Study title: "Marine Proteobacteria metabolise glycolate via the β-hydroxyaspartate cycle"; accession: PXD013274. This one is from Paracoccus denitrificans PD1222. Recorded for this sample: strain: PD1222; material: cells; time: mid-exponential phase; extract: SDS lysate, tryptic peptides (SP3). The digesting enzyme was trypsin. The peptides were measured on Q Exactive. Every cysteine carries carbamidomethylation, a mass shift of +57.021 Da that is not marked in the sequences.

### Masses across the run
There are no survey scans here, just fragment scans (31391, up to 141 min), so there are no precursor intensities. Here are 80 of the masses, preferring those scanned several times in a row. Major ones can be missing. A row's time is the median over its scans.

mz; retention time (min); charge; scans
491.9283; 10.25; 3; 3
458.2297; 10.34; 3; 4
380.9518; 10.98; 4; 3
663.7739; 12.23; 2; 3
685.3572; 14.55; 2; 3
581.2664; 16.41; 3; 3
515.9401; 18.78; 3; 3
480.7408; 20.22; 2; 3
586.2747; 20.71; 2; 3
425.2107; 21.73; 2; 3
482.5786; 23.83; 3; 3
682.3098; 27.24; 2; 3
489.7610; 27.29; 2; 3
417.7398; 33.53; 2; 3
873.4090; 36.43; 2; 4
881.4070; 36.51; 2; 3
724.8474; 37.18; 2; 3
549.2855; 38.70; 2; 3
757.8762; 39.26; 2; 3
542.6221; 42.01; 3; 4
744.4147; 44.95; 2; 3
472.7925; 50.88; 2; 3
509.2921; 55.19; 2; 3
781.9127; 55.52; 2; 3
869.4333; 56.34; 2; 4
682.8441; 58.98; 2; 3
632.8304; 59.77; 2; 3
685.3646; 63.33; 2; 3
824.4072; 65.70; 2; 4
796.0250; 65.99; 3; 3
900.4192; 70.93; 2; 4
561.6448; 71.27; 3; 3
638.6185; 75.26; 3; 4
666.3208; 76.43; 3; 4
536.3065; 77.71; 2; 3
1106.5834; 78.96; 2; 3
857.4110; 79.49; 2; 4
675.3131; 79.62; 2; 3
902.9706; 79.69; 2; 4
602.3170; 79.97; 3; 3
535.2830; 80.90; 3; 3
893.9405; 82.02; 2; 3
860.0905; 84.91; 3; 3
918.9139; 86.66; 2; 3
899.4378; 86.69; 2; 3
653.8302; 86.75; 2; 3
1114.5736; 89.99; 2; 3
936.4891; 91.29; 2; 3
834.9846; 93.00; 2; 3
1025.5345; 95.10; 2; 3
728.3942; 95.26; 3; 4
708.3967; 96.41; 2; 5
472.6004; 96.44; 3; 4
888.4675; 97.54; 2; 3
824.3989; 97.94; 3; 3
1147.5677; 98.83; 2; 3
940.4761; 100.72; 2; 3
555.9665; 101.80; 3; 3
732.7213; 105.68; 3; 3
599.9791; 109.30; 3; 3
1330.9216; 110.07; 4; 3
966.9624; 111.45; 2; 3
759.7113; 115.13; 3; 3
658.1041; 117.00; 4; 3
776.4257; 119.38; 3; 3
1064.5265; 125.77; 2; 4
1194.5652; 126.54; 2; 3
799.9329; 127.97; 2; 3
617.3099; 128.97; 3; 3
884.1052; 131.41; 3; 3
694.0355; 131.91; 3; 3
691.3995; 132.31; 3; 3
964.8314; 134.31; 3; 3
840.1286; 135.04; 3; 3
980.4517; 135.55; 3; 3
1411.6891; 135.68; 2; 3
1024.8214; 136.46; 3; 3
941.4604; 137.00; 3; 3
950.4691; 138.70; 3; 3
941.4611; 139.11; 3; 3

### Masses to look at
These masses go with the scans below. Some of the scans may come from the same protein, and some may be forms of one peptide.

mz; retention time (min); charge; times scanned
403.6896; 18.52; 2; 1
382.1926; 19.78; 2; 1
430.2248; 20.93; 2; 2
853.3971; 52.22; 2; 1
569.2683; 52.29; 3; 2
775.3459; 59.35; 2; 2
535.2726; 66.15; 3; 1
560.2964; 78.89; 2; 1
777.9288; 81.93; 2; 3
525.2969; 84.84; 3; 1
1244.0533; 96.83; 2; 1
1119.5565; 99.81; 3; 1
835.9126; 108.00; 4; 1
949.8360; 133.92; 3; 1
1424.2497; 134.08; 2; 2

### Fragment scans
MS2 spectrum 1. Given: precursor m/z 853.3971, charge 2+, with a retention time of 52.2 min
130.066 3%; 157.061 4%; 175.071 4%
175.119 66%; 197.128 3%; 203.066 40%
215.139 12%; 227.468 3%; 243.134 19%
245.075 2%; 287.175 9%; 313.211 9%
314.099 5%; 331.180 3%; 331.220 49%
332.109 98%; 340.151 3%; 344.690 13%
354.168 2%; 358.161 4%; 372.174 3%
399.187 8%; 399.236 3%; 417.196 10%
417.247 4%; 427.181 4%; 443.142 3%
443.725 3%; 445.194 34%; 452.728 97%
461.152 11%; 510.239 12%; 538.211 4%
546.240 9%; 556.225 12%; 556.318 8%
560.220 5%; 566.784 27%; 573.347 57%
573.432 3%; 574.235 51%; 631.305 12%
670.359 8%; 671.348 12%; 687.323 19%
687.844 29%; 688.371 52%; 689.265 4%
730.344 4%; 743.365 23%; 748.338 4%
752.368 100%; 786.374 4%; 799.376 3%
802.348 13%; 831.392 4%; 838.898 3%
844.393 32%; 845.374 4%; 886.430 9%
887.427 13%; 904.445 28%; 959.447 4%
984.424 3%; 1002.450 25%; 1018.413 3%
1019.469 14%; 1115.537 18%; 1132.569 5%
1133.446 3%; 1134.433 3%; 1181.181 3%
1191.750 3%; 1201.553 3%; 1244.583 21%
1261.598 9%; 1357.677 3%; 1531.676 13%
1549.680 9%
Proposed sequence: SDEIEIDTDDLERR (near certain)
Protein: Ribosome-recycling factor (frr, A1B966)
Explained peaks:
m/z 175.119: y1+
m/z 331.220: y2+
m/z 573.347: y4+
m/z 688.371: y5+
m/z 904.445: y7+
m/z 452.728: y7++
m/z 1019.469: y8+
m/z 510.239: y8++
m/z 1132.569: y9+
m/z 566.784: y9++
m/z 1261.598: y10+
m/z 631.305: y10++
m/z 687.844: y11++
m/z 752.368: y12++
m/z 203.066: b2+
m/z 332.109: b3+
m/z 445.194: b4+
m/z 574.235: b5+
m/z 687.323: b6+
m/z 802.348: b7+
m/z 1018.413: b9+
m/z 1133.446: b10+
m/z 1531.676: b13+
m/z 313.211: y2-H2O+
m/z 556.318: y4-NH3+
m/z 670.359: y5-H2O+
m/z 671.348: y5-NH3+
m/z 786.374: y6-NH3+
m/z 886.430: y7-H2O+
m/z 887.427: y7-NH3+
m/z 443.725: y7-H2O++
m/z 1002.450: y8-NH3+
m/z 1115.537: y9-NH3+
m/z 1244.583: y10-NH3+
m/z 743.365: y12-H2O++
m/z 314.099: b3-H2O+
m/z 427.181: b4-H2O+
m/z 556.225: b5-H2O+
m/z 175.071: a2+
m/z 417.196: a4+
m/z 546.240: a5+
m/z 844.393: p-H2O++
m/z 215.139: internal-EI-CO
m/z 243.134: internal-EI
m/z 245.075: internal-DE
m/z 340.151: internal-DEI-H2O
m/z 354.168: internal-EIE-H2O
m/z 358.161: internal-DEI
m/z 372.174: internal-EIE
m/z 399.236: internal-LER

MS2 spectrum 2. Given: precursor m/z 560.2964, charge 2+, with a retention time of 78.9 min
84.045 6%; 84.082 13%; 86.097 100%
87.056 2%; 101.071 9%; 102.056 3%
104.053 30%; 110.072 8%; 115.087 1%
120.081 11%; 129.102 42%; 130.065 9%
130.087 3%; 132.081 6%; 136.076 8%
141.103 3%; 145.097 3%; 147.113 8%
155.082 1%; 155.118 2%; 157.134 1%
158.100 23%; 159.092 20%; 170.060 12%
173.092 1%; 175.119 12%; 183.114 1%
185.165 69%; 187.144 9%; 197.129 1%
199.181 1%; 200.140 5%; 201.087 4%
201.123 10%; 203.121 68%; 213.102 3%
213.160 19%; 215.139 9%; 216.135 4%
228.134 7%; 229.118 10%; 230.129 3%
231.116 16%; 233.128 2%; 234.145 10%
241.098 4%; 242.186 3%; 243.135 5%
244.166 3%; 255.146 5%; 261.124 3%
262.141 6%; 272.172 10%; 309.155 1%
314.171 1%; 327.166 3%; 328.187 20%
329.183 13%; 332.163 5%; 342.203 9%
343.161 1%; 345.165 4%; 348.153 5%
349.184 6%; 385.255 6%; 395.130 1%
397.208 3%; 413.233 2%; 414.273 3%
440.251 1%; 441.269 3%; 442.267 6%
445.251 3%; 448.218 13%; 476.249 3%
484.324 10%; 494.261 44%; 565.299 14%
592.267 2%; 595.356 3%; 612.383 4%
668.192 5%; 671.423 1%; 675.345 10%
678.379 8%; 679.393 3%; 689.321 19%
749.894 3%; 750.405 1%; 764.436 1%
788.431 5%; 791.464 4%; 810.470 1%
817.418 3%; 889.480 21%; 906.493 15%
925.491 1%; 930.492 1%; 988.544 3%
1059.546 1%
Proposed sequence: MVTINIWDK (near certain)
Protein: Ribosome-recycling factor (frr, A1B966)
Explained peaks:
m/z 147.113: y1+
m/z 262.141: y2+
m/z 448.218: y3+
m/z 675.345: y5+
m/z 788.431: y6+
m/z 889.480: y7+
m/z 988.544: y8+
m/z 231.116: b2+
m/z 332.163: b3+
m/z 445.251: b4+
m/z 129.102: y1-H2O+
m/z 130.087: y1-NH3+
m/z 213.102: b2-H2O+
m/z 203.121: a2+
m/z 329.183: internal-TIN
m/z 442.267: internal-TINI
m/z 84.082: Imm-K-NH3
m/z 86.097: Imm-L/I
m/z 87.056: Imm-N
m/z 104.053: Imm-M
m/z 159.092: Imm-W
Likely interfering peptide: VIDLLAPYSK (2+), giving b2+ 213.160, y2+ 234.145, b3+ 328.187, y3+ 397.208, b4+ 441.269, y4+ 494.261, y5+ 565.299, y6+ 678.379, y7+ 791.464, y8+ 906.493

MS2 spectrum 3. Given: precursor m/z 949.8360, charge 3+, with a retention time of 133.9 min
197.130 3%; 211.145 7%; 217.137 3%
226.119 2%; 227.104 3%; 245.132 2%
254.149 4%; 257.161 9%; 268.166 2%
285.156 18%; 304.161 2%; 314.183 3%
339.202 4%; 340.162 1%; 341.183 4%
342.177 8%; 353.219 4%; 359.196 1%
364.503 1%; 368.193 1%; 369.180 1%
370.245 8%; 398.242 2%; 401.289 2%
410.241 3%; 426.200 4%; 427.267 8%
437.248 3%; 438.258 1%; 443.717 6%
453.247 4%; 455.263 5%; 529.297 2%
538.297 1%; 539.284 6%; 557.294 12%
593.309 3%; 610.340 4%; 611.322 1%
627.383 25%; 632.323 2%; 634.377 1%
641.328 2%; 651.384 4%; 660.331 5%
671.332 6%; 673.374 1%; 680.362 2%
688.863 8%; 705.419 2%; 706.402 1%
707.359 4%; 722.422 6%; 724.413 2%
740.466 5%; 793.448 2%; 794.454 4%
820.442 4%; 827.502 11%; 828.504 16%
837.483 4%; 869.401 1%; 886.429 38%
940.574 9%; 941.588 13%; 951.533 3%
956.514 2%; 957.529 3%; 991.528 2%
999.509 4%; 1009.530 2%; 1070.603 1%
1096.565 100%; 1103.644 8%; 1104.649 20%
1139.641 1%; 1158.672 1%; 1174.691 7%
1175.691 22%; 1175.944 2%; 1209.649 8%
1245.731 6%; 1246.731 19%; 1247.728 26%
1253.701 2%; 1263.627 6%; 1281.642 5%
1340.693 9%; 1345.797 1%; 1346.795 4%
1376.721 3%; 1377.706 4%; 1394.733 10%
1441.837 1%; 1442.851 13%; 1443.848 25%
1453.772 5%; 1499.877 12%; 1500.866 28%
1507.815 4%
Proposed sequence: ESGLGINPQLNGTIIMLPIPELNEER (very likely)
Protein: Ribosome-recycling factor (frr, A1B966)
Explained peaks:
m/z 304.161: y2+
m/z 660.331: y5+
m/z 886.429: y7+
m/z 443.717: y7++
m/z 999.509: y8+
m/z 1096.565: y9+
m/z 1209.649: y10+
m/z 1340.693: y11+
m/z 1453.772: y12+
m/z 557.294: b6+
m/z 671.332: b7+
m/z 1009.530: b10+
m/z 1281.642: b13+
m/z 1394.733: b14+
m/z 1507.815: b15+
m/z 869.401: y7-NH3+
m/z 369.180: b4-H2O+
m/z 426.200: b5-H2O+
m/z 539.284: b6-H2O+
m/z 991.528: b10-H2O+
m/z 1263.627: b13-H2O+
m/z 1376.721: b14-H2O+
m/z 1377.706: b14-NH3+
m/z 529.297: a6+
m/z 285.156: internal-GIN
m/z 339.202: internal-PQL
m/z 340.162: internal-NPQ
m/z 398.242: internal-LGIN
m/z 453.247: internal-INPQ

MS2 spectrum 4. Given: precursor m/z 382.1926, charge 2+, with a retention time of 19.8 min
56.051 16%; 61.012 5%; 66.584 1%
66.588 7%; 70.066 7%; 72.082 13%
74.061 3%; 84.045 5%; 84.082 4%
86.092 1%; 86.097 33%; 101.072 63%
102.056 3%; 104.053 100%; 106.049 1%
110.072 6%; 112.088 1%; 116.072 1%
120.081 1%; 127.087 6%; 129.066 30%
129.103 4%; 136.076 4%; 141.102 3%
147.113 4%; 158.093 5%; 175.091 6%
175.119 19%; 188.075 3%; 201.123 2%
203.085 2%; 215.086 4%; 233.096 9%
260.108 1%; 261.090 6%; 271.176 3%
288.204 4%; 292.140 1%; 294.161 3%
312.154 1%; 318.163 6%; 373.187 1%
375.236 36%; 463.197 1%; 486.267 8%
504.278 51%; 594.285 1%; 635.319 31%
Proposed sequence: GAMESLR (near certain)
Protein: Ribosome-recycling factor (frr, A1B966)
Explained peaks:
m/z 175.119: y1+
m/z 288.204: y2+
m/z 375.236: y3+
m/z 504.278: y4+
m/z 635.319: y5+
m/z 318.163: y5++
m/z 129.066: b2+
m/z 260.108: b3+
m/z 158.093: y1-NH3+
m/z 271.176: y2-NH3+
m/z 486.267: y4-H2O+
m/z 101.072: a2+
m/z 373.187: p-H2O++
m/z 175.091: internal-AM-CO
m/z 201.123: internal-SL
m/z 203.085: internal-AM
m/z 233.096: internal-ME-CO
m/z 261.090: internal-ME
m/z 84.045: Imm-E-H2O
m/z 86.097: Imm-L/I
m/z 102.056: Imm-E
m/z 104.053: Imm-M
m/z 112.088: Imm-R-NH3

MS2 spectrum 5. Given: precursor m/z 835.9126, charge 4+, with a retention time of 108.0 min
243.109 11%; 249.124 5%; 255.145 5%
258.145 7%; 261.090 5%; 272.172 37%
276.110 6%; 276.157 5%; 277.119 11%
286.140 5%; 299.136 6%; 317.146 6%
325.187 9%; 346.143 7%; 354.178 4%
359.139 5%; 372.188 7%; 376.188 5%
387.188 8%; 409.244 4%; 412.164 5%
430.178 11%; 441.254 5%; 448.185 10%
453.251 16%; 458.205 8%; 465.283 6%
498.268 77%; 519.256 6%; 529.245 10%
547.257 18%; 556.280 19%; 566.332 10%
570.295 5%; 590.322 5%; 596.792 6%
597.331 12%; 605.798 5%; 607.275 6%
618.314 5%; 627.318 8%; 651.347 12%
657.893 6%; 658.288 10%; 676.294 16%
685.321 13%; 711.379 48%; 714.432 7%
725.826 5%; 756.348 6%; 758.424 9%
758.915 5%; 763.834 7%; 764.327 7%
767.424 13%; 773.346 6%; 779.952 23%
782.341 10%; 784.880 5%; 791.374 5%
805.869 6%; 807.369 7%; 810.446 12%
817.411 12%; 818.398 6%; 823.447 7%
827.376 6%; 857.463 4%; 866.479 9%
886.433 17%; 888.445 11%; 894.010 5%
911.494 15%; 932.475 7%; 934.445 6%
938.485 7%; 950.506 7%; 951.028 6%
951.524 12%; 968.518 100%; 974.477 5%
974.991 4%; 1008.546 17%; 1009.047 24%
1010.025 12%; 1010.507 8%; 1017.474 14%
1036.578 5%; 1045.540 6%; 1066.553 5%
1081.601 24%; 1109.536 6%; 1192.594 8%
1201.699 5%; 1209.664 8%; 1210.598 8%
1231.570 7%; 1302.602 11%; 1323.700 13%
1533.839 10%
Proposed sequence: ASASMVEPIMVDAYGSPTPINQIGTVNVPEPR (very likely)
Protein: Ribosome-recycling factor (frr, A1B966)
Explained peaks:
m/z 272.172: y2+
m/z 498.268: y4+
m/z 597.331: y5+
m/z 711.379: y6+
m/z 810.446: y7+
m/z 911.494: y8+
m/z 968.518: y9+
m/z 1081.601: y10+
m/z 1209.664: y11+
m/z 1323.700: y12+
m/z 1533.839: y14+
m/z 767.424: y14++
m/z 866.479: y16++
m/z 317.146: b4+
m/z 448.185: b5+
m/z 547.257: b6+
m/z 676.294: b7+
m/z 773.346: b8+
m/z 886.433: b9+
m/z 1017.474: b10+
m/z 1231.570: b12+
m/z 1302.602: b13+
m/z 255.145: y2-NH3+
m/z 950.506: y9-H2O+
m/z 758.424: y14-H2O++
m/z 758.915: y14-NH3++
m/z 857.463: y16-H2O++
m/z 299.136: b4-H2O+
m/z 430.178: b5-H2O+
m/z 529.245: b6-H2O+
m/z 658.288: b7-H2O+
m/z 519.256: a6+
m/z 243.109: internal-NQ
m/z 258.145: internal-GTV
m/z 286.140: internal-VDA
m/z 325.187: internal-PIN
m/z 346.143: internal-MVD
m/z 372.188: internal-GTVN
m/z 409.244: internal-PTPI
m/z 441.254: internal-PIMV
m/z 556.280: internal-PIMVD
m/z 566.332: internal-PINQI
m/z 627.318: internal-PIMVDA
m/z 651.347: internal-PTPINQ

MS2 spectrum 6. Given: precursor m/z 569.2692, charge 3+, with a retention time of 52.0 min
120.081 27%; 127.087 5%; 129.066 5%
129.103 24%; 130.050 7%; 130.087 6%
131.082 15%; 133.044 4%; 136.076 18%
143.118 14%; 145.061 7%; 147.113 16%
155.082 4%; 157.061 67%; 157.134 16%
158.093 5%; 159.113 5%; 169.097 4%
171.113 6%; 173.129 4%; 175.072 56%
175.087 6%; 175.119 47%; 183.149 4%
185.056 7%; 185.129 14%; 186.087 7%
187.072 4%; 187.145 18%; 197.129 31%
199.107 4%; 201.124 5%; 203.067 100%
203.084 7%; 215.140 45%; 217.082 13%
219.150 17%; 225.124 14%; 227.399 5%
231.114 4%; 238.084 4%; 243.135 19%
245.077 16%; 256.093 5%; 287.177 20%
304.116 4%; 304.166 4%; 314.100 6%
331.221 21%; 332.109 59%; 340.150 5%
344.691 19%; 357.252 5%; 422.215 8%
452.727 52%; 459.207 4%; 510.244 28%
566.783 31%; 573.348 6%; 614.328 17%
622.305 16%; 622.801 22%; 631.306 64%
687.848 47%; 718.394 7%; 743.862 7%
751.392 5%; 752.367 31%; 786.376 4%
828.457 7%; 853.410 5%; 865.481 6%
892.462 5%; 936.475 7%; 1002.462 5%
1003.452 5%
The same neutral mass as scan 1, in a different charge state and at about the same time. Recurring here: that scan's y2+, y4+, y7++, y8++, y9++, y10++, y11++ and y12++.
Proposed sequence: SDEIEIDTDDLERR (near certain)
Protein: Ribosome-recycling factor (frr, A1B966)
Explained peaks:
m/z 175.119: y1+
m/z 331.221: y2+
m/z 573.348: y4+
m/z 287.177: y4++
m/z 344.691: y5++
m/z 452.727: y7++
m/z 510.244: y8++
m/z 566.783: y9++
m/z 631.306: y10++
m/z 687.848: y11++
m/z 752.367: y12++
m/z 203.067: b2+
m/z 332.109: b3+
m/z 158.093: y1-NH3+
m/z 786.376: y6-NH3+
m/z 622.305: y10-H2O++
m/z 743.862: y12-NH3++
m/z 185.056: b2-H2O+
m/z 314.100: b3-H2O+
m/z 175.072: a2+
m/z 304.116: a3+
m/z 215.140: internal-EI-CO
m/z 217.082: internal-DT
m/z 225.124: internal-EI-H2O
m/z 243.135: internal-EI
m/z 245.077: internal-DE
m/z 459.207: internal-EIDT
m/z 622.801: y10-H2O++ iso1

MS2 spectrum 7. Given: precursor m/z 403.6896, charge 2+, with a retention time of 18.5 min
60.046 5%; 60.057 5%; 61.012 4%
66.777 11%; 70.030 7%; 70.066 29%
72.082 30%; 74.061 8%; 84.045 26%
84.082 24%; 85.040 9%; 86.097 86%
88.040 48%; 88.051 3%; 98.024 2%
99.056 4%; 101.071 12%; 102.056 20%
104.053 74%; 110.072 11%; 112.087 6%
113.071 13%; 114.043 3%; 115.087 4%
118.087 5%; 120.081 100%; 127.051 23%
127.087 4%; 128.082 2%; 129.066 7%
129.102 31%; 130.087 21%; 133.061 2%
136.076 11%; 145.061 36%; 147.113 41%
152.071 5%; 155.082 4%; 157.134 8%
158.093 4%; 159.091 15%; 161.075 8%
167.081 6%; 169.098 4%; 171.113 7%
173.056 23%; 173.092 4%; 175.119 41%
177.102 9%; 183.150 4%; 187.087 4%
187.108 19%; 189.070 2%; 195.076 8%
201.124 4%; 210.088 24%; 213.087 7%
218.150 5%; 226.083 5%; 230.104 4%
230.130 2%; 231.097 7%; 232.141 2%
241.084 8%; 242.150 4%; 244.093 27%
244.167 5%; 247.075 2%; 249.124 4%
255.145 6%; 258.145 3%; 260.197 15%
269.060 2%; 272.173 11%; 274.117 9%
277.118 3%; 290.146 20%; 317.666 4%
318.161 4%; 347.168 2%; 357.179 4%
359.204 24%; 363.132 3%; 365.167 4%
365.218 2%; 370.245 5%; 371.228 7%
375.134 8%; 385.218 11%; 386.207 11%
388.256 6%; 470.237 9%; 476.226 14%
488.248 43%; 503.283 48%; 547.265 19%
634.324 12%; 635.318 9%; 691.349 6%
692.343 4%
Proposed sequence: DGMDQIK (near certain)
Protein: Ribosome-recycling factor (frr, A1B966)
Explained peaks:
m/z 147.113: y1+
m/z 260.197: y2+
m/z 388.256: y3+
m/z 503.283: y4+
m/z 634.324: y5+
m/z 317.666: y5++
m/z 691.349: y6+
m/z 173.056: b2+
m/z 129.102: y1-H2O+
m/z 130.087: y1-NH3+
m/z 370.245: y3-H2O+
m/z 371.228: y3-NH3+
m/z 88.040: a1+
m/z 145.061: a2+
m/z 357.179: internal-DQI
m/z 375.134: internal-MDQ
m/z 84.045: Imm-Q-NH3
m/z 84.082: Imm-K-NH3
m/z 86.097: Imm-L/I
m/z 101.071: Imm-Q
m/z 104.053: Imm-M

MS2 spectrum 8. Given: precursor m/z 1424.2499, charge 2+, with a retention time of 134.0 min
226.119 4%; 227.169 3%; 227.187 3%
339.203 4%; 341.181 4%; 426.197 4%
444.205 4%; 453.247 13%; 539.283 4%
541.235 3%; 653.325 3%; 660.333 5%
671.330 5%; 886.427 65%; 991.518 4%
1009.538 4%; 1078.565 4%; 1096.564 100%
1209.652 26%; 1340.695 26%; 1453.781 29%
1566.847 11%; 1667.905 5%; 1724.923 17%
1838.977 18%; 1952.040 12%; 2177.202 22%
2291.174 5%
Same neutral mass as scan 3, in a different charge state and at about the same time. Shared peaks include that scan's b7+, b10+, y5+, y7+, y9+, y10+, y11+ and y12+.
Proposed sequence: ESGLGINPQLNGTIIMLPIPELNEER (near certain)
Protein: Ribosome-recycling factor (frr, A1B966)
Explained peaks:
m/z 660.333: y5+
m/z 886.427: y7+
m/z 1096.564: y9+
m/z 1209.652: y10+
m/z 1340.695: y11+
m/z 1453.781: y12+
m/z 1566.847: y13+
m/z 1667.905: y14+
m/z 1724.923: y15+
m/z 1838.977: y16+
m/z 1952.040: y17+
m/z 2177.202: y19+
m/z 2291.174: y20+
m/z 444.205: b5+
m/z 671.330: b7+
m/z 1009.538: b10+
m/z 1078.565: y9-H2O+
m/z 426.197: b5-H2O+
m/z 539.283: b6-H2O+
m/z 653.325: b7-H2O+
m/z 991.518: b10-H2O+
m/z 226.119: internal-PQ
m/z 339.203: internal-PQL
m/z 453.247: internal-INPQ

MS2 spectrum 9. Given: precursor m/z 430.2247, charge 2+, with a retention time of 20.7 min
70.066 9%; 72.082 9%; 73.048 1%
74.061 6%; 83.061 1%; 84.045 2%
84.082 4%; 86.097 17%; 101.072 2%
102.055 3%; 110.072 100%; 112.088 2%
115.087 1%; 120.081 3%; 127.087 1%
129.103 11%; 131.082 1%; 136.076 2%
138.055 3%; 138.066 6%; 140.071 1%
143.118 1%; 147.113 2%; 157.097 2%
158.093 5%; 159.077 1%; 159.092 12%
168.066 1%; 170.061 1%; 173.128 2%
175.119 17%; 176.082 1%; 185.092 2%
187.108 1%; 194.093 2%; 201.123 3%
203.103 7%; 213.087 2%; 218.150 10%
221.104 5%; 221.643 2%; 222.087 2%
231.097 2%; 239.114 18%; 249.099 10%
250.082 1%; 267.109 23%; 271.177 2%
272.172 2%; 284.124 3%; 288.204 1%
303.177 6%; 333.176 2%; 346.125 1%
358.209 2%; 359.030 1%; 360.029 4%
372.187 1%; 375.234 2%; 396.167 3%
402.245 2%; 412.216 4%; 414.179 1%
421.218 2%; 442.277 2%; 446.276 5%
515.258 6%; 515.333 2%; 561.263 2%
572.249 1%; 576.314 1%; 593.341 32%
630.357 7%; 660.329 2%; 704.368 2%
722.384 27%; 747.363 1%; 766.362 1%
Proposed sequence: HEFASLR (near certain)
Protein: Ribosome-recycling factor (frr, A1B966)
Explained peaks:
m/z 175.119: y1+
m/z 288.204: y2+
m/z 375.234: y3+
m/z 446.276: y4+
m/z 593.341: y5+
m/z 722.384: y6+
m/z 267.109: b2+
m/z 414.179: b3+
m/z 572.249: b5+
m/z 158.093: y1-NH3+
m/z 271.177: y2-NH3+
m/z 358.209: y3-NH3+
m/z 576.314: y5-NH3+
m/z 704.368: y6-H2O+
m/z 249.099: b2-H2O+
m/z 396.167: b3-H2O+
m/z 239.114: a2+
m/z 421.218: p-H2O++
m/z 131.082: internal-AS-CO
m/z 159.077: internal-AS
m/z 173.128: internal-SL-CO
m/z 201.123: internal-SL
m/z 84.045: Imm-E-H2O
m/z 86.097: Imm-L/I
m/z 102.055: Imm-E
m/z 110.072: Imm-H
m/z 112.088: Imm-R-NH3
m/z 120.081: Imm-F

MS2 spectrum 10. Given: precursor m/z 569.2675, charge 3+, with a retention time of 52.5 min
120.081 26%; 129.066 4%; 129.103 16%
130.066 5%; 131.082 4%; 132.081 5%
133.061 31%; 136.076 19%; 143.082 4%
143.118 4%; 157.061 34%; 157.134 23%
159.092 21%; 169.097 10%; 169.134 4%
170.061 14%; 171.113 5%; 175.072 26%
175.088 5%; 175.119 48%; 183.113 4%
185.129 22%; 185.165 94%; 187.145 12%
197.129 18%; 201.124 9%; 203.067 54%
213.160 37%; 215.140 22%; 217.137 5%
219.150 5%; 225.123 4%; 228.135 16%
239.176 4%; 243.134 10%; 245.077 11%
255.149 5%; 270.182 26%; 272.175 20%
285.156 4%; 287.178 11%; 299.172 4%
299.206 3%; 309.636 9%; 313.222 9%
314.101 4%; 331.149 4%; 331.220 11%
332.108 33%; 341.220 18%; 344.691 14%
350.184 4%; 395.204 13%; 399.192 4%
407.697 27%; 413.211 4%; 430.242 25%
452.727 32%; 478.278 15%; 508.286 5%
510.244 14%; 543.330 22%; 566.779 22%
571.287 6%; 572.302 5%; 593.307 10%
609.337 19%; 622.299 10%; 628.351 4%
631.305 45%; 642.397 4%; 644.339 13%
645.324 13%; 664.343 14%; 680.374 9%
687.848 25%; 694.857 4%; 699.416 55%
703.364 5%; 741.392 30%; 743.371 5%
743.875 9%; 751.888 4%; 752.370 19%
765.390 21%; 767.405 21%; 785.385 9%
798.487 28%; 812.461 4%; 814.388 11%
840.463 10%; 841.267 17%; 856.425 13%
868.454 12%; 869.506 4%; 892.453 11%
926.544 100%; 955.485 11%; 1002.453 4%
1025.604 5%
Same neutral mass as scan 1, in a different charge state and at about the same time. Shared peaks include that scan's y1+, y2+, y7++, y8++, y9++, y10++, y11++ and y12++.
Proposed sequence: SDEIEIDTDDLERR (near certain)
Protein: Ribosome-recycling factor (frr, A1B966)
Explained peaks:
m/z 175.119: y1+
m/z 331.220: y2+
m/z 287.178: y4++
m/z 344.691: y5++
m/z 452.727: y7++
m/z 510.244: y8++
m/z 566.779: y9++
m/z 631.305: y10++
m/z 687.848: y11++
m/z 752.370: y12++
m/z 203.067: b2+
m/z 332.108: b3+
m/z 785.385: y6-H2O+
m/z 1002.453: y8-NH3+
m/z 622.299: y10-H2O++
m/z 743.371: y12-H2O++
m/z 314.101: b3-H2O+
m/z 175.072: a2+
m/z 743.875: y12-H2O++ iso1
Likely interfering peptide: GRVEELGVTSATIGYR (3+), giving y3+ 395.204, y4+ 508.286, b5+ 571.287, y5+ 609.337, y6+ 680.374, b7+ 741.392, y7+ 767.405, b8+ 840.463, y8+ 868.454

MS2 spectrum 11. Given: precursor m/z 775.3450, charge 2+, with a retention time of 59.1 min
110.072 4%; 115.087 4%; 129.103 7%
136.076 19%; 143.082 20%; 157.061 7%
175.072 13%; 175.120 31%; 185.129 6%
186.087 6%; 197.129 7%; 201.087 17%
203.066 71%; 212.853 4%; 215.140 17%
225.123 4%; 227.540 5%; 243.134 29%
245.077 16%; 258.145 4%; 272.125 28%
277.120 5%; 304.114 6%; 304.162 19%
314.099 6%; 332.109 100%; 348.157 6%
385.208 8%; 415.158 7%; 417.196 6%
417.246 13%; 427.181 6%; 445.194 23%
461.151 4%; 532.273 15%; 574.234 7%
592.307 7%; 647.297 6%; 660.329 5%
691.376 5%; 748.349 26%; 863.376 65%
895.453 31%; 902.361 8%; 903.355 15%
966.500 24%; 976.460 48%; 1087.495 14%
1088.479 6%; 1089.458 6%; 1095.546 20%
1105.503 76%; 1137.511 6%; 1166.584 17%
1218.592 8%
Compared with scan 1, this peptide measures about 156.10 Da lighter. Shared peaks include scan 1's b2+, b3+, b4+, b5+ and y1+. Shifted by that mass: scan 1's y4+ to 417.246 (y3+ here), y5+ to 532.273 (y4+ here), y7+ to 748.349 (y6+ here), y8+ to 863.376 (y7+ here), y9+ to 976.460 (y8+ here).
Proposed sequence: SDEIEIDTDDLER (near certain)
Protein: Ribosome-recycling factor (frr, A1B966)
Explained peaks:
m/z 175.120: y1+
m/z 304.162: y2+
m/z 417.246: y3+
m/z 532.273: y4+
m/z 647.297: y5+
m/z 748.349: y6+
m/z 863.376: y7+
m/z 976.460: y8+
m/z 1105.503: y9+
m/z 1218.592: y10+
m/z 203.066: b2+
m/z 332.109: b3+
m/z 445.194: b4+
m/z 574.234: b5+
m/z 1087.495: y9-H2O+
m/z 1088.479: y9-NH3+
m/z 314.099: b3-H2O+
m/z 427.181: b4-H2O+
m/z 175.072: a2+
m/z 304.114: a3+
m/z 417.196: a4+
m/z 215.140: internal-EI-CO
m/z 225.123: internal-EI-H2O
m/z 243.134: internal-EI
m/z 245.077: internal-DE

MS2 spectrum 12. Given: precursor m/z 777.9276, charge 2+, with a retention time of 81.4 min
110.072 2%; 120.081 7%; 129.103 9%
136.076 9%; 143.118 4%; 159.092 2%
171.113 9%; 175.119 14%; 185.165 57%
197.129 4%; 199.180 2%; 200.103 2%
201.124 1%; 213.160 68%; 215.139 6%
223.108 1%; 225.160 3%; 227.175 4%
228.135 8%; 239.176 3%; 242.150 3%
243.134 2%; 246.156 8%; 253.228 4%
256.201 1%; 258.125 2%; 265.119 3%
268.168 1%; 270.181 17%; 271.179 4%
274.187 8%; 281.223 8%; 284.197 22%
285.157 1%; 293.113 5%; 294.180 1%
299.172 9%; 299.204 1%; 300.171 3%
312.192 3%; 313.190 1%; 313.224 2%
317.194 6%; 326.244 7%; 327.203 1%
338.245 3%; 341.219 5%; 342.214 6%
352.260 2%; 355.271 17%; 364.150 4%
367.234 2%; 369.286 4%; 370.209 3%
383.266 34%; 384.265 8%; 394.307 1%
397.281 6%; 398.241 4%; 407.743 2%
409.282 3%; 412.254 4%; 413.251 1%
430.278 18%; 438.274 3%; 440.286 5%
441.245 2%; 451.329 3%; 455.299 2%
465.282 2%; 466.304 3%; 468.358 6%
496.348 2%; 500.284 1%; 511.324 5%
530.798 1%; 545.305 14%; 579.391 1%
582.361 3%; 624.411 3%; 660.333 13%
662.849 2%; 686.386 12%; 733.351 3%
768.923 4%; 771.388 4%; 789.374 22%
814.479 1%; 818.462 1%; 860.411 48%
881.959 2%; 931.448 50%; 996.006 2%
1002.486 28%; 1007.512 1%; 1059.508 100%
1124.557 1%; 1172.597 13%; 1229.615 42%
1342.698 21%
Proposed sequence: VILGLGAAAEDDLAAR (very likely)
Explained peaks:
m/z 175.119: y1+
m/z 246.156: y2+
m/z 317.194: y3+
m/z 430.278: y4+
m/z 545.305: y5+
m/z 660.333: y6+
m/z 789.374: y7+
m/z 860.411: y8+
m/z 931.448: y9+
m/z 1002.486: y10+
m/z 1059.508: y11+
m/z 1172.597: y12+
m/z 1229.615: y13+
m/z 1342.698: y14+
m/z 213.160: b2+
m/z 326.244: b3+
m/z 383.266: b4+
m/z 496.348: b5+
m/z 624.411: b7+
m/z 413.251: y4-NH3+
m/z 662.849: y14-H2O++
m/z 185.165: a2+
m/z 355.271: a4+
m/z 468.358: a5+
m/z 768.923: p-H2O++
m/z 143.118: internal-LG-CO
m/z 171.113: internal-LG
m/z 199.180: internal-IL-CO
m/z 200.103: internal-GAA
m/z 227.175: internal-IL
m/z 228.135: internal-GLG
m/z 242.150: internal-LGA
m/z 284.197: internal-ILG
m/z 299.172: internal-GLGA
m/z 313.190: internal-LGAA
m/z 341.219: internal-LGLG
m/z 397.281: internal-ILGL

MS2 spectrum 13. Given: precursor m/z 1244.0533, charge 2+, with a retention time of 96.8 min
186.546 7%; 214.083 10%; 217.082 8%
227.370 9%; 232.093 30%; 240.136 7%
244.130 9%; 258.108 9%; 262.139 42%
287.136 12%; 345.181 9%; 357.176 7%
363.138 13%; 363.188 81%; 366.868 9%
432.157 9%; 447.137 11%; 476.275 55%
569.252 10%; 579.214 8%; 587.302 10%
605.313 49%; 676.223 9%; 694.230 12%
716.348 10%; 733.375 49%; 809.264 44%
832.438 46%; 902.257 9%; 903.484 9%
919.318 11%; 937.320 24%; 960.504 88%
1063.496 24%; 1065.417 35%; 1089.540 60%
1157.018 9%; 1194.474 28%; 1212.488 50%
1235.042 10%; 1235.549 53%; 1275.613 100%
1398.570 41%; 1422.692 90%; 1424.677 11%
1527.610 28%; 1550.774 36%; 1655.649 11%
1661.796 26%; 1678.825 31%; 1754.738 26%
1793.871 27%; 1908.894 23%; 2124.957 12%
Proposed sequence: SSGMSEDDQKFWEGAVQELTDK (near certain)
Protein: Ribosome-recycling factor (frr, A1B966)
Explained peaks:
m/z 262.139: y2+
m/z 363.188: y3+
m/z 476.275: y4+
m/z 605.313: y5+
m/z 733.375: y6+
m/z 832.438: y7+
m/z 903.484: y8+
m/z 960.504: y9+
m/z 1089.540: y10+
m/z 1275.613: y11+
m/z 1422.692: y12+
m/z 1550.774: y13+
m/z 1678.825: y14+
m/z 1793.871: y15+
m/z 1908.894: y16+
m/z 1157.018: y20++
m/z 232.093: b3+
m/z 363.138: b4+
m/z 579.214: b6+
m/z 694.230: b7+
m/z 809.264: b8+
m/z 937.320: b9+
m/z 1065.417: b10+
m/z 1212.488: b11+
m/z 1398.570: b12+
m/z 1527.610: b13+
m/z 1655.649: b15+
m/z 1754.738: b16+
m/z 2124.957: b19+
m/z 244.130: y2-H2O+
m/z 345.181: y3-H2O+
m/z 587.302: y5-H2O+
m/z 716.348: y6-NH3+
m/z 1661.796: y14-NH3+
m/z 214.083: b3-H2O+
m/z 432.157: b5-H2O+
m/z 676.223: b7-H2O+
m/z 919.318: b9-H2O+
m/z 1194.474: b11-H2O+
m/z 1235.042: p-H2O++
m/z 1235.549: p-NH3++
m/z 217.082: internal-SE
m/z 258.108: internal-QE
m/z 357.176: internal-VQE
m/z 447.137: internal-SEDD

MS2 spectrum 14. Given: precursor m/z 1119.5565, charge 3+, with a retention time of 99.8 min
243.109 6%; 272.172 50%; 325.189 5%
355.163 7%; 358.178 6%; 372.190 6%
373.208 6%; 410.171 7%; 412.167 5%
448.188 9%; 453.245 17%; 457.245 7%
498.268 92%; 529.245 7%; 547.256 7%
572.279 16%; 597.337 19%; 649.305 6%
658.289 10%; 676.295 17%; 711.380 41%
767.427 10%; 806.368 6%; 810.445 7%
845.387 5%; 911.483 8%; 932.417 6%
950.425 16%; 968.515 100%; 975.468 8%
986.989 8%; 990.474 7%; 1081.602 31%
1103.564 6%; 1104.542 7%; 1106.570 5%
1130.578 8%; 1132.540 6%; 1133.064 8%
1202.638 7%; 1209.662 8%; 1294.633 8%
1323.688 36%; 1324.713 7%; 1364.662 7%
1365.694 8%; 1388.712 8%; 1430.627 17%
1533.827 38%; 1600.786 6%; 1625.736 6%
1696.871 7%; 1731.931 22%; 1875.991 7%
Against scan 5, this peptide measures about 16.03 Da heavier. Recurring here: scan 5's y7+, y8+, y9+, y10+, y11+, y12+, y14+ and y14++.
Proposed sequence: ASASMVEPIM[Oxidation]VDAYGSPTPINQIGTVNVPEPR (near certain)
Protein: Ribosome-recycling factor (frr, A1B966)
Explained peaks:
m/z 272.172: y2+
m/z 498.268: y4+
m/z 597.337: y5+
m/z 711.380: y6+
m/z 810.445: y7+
m/z 911.483: y8+
m/z 968.515: y9+
m/z 1081.602: y10+
m/z 1209.662: y11+
m/z 1323.688: y12+
m/z 1533.827: y14+
m/z 767.427: y14++
m/z 1731.931: y16+
m/z 1875.991: y18+
m/z 448.188: b5+
m/z 547.256: b6+
m/z 676.295: b7+
m/z 1132.540: b11+
m/z 1625.736: b16+
m/z 1104.542: y21-NH3++
m/z 529.245: b6-H2O+
m/z 658.289: b7-H2O+
m/z 243.109: internal-NQ
m/z 325.189: internal-PIN
m/z 358.178: internal-PIM[Oxidation]
m/z 372.190: internal-GTVN
m/z 453.245: internal-PINQ
m/z 572.279: internal-PIM[Oxidation]VD

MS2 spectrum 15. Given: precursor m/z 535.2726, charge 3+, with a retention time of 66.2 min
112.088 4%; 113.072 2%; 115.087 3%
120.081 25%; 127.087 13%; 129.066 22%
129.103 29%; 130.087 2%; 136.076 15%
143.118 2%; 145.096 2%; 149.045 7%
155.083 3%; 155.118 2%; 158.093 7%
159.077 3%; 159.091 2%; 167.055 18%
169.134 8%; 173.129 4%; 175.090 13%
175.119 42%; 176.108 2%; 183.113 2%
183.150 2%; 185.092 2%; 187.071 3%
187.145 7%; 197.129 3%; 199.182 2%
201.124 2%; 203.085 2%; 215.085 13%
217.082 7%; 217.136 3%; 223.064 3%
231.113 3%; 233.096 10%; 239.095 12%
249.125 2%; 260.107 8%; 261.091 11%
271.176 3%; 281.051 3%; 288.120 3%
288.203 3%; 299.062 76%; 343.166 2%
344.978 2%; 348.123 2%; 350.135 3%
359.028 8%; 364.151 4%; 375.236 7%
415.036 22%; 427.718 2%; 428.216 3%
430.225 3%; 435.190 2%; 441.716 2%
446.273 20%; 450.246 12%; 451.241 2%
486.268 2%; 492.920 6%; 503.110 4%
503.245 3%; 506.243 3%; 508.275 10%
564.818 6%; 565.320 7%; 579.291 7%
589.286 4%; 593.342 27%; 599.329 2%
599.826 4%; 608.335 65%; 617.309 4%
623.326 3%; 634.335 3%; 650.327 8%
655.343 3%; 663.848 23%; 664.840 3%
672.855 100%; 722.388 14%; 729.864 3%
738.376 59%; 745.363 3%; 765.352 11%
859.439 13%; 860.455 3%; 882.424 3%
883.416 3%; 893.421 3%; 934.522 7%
Relative to scan 9, this peptide measures about 744.36 Da heavier. Shared peaks include that scan's y1+, y2+, y3+, y4+, y5+ and y6+.
Proposed sequence: GAMESLRHEFASLR (near certain)
Protein: Ribosome-recycling factor (frr, A1B966)
Explained peaks:
m/z 175.119: y1+
m/z 288.203: y2+
m/z 375.236: y3+
m/z 446.273: y4+
m/z 593.342: y5+
m/z 722.388: y6+
m/z 859.439: y7+
m/z 430.225: y7++
m/z 508.275: y8++
m/z 564.818: y9++
m/z 608.335: y10++
m/z 672.855: y11++
m/z 738.376: y12++
m/z 129.066: b2+
m/z 260.107: b3+
m/z 745.363: b7+
m/z 882.424: b8+
m/z 441.716: b8++
m/z 506.243: b9++
m/z 158.093: y1-NH3+
m/z 271.176: y2-NH3+
m/z 599.329: y10-H2O++
m/z 599.826: y10-NH3++
m/z 663.848: y11-H2O++
m/z 729.864: y12-NH3++
m/z 159.077: internal-AS
m/z 173.129: internal-SL-CO
m/z 175.090: internal-AM-CO
m/z 183.113: internal-SL-H2O
m/z 201.124: internal-SL
m/z 203.085: internal-AM
m/z 217.082: internal-ES
m/z 233.096: internal-ME-CO
m/z 261.091: internal-ME
m/z 348.123: internal-MES
m/z 435.190: internal-EFAS
m/z 486.268: internal-ESLR
m/z 112.088: Imm-R-NH3
m/z 120.081: Imm-F
m/z 565.320: y9++ iso1

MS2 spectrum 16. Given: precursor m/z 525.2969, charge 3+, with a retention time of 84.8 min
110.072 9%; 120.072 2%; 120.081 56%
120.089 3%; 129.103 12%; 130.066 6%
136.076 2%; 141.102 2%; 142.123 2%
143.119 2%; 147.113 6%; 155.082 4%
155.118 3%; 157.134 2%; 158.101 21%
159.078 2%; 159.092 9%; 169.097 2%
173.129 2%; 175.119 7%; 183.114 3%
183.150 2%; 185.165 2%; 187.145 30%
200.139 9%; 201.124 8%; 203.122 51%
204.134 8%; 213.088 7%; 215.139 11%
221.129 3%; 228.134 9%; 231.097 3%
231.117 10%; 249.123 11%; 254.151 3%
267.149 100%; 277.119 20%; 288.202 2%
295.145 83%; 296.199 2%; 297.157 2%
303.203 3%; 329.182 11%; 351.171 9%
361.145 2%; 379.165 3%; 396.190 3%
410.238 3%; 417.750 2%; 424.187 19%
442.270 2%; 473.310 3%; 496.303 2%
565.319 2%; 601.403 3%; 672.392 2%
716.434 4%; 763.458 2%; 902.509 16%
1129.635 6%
Against scan 2, the neutral mass is about 454.29 Da heavier. Shared peaks include scan 2's b2+ and y1+. Shifted by that mass: that scan's y2+ to 716.434 (y7+ here), y3+ to 902.509 (y8+ here), y5+ to 1129.635 (y10+ here).
Proposed sequence: MVTINIWDKGLVGK (near certain)
Protein: Ribosome-recycling factor (frr, A1B966)
Explained peaks:
m/z 147.113: y1+
m/z 204.134: y2+
m/z 303.203: y3+
m/z 473.310: y5+
m/z 601.403: y6+
m/z 716.434: y7+
m/z 902.509: y8+
m/z 1129.635: y10+
m/z 565.319: y10++
m/z 672.392: y12++
m/z 231.117: b2+
m/z 129.103: y1-H2O+
m/z 203.122: a2+
m/z 159.092: Imm-W

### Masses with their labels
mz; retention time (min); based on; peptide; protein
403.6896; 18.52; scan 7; DGMDQIK; frr
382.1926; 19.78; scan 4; GAMESLR; frr
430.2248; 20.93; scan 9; HEFASLR; frr
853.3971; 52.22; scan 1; SDEIEIDTDDLERR; frr
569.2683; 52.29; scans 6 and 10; SDEIEIDTDDLERR; frr
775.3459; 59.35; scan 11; SDEIEIDTDDLER; frr
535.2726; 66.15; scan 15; GAMESLRHEFASLR; frr
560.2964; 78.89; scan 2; MVTINIWDK; frr
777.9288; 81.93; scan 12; VILGLGAAAEDDLAAR; -
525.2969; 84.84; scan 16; MVTINIWDKGLVGK; frr
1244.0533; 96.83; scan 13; SSGMSEDDQKFWEGAVQELTDK; frr
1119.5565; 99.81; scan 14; ASASMVEPIM[Oxidation]VDAYGSPTPINQIGTVNVPEPR; frr
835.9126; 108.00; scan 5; ASASMVEPIMVDAYGSPTPINQIGTVNVPEPR; frr
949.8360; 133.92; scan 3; ESGLGINPQLNGTIIMLPIPELNEER; frr
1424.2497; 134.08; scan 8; ESGLGINPQLNGTIIMLPIPELNEER; frr

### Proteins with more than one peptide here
- Scans 1, 2, 3, 4, 5, 6, 7, 8, 9, 10, 11, 13, 14, 15 and 16: 11 peptides of Ribosome-recycling factor (frr, A1B966). These scans cover residues 2-15, 18-31, 35-80, 87-112, 137-143 and 147-168 of its 187 residues.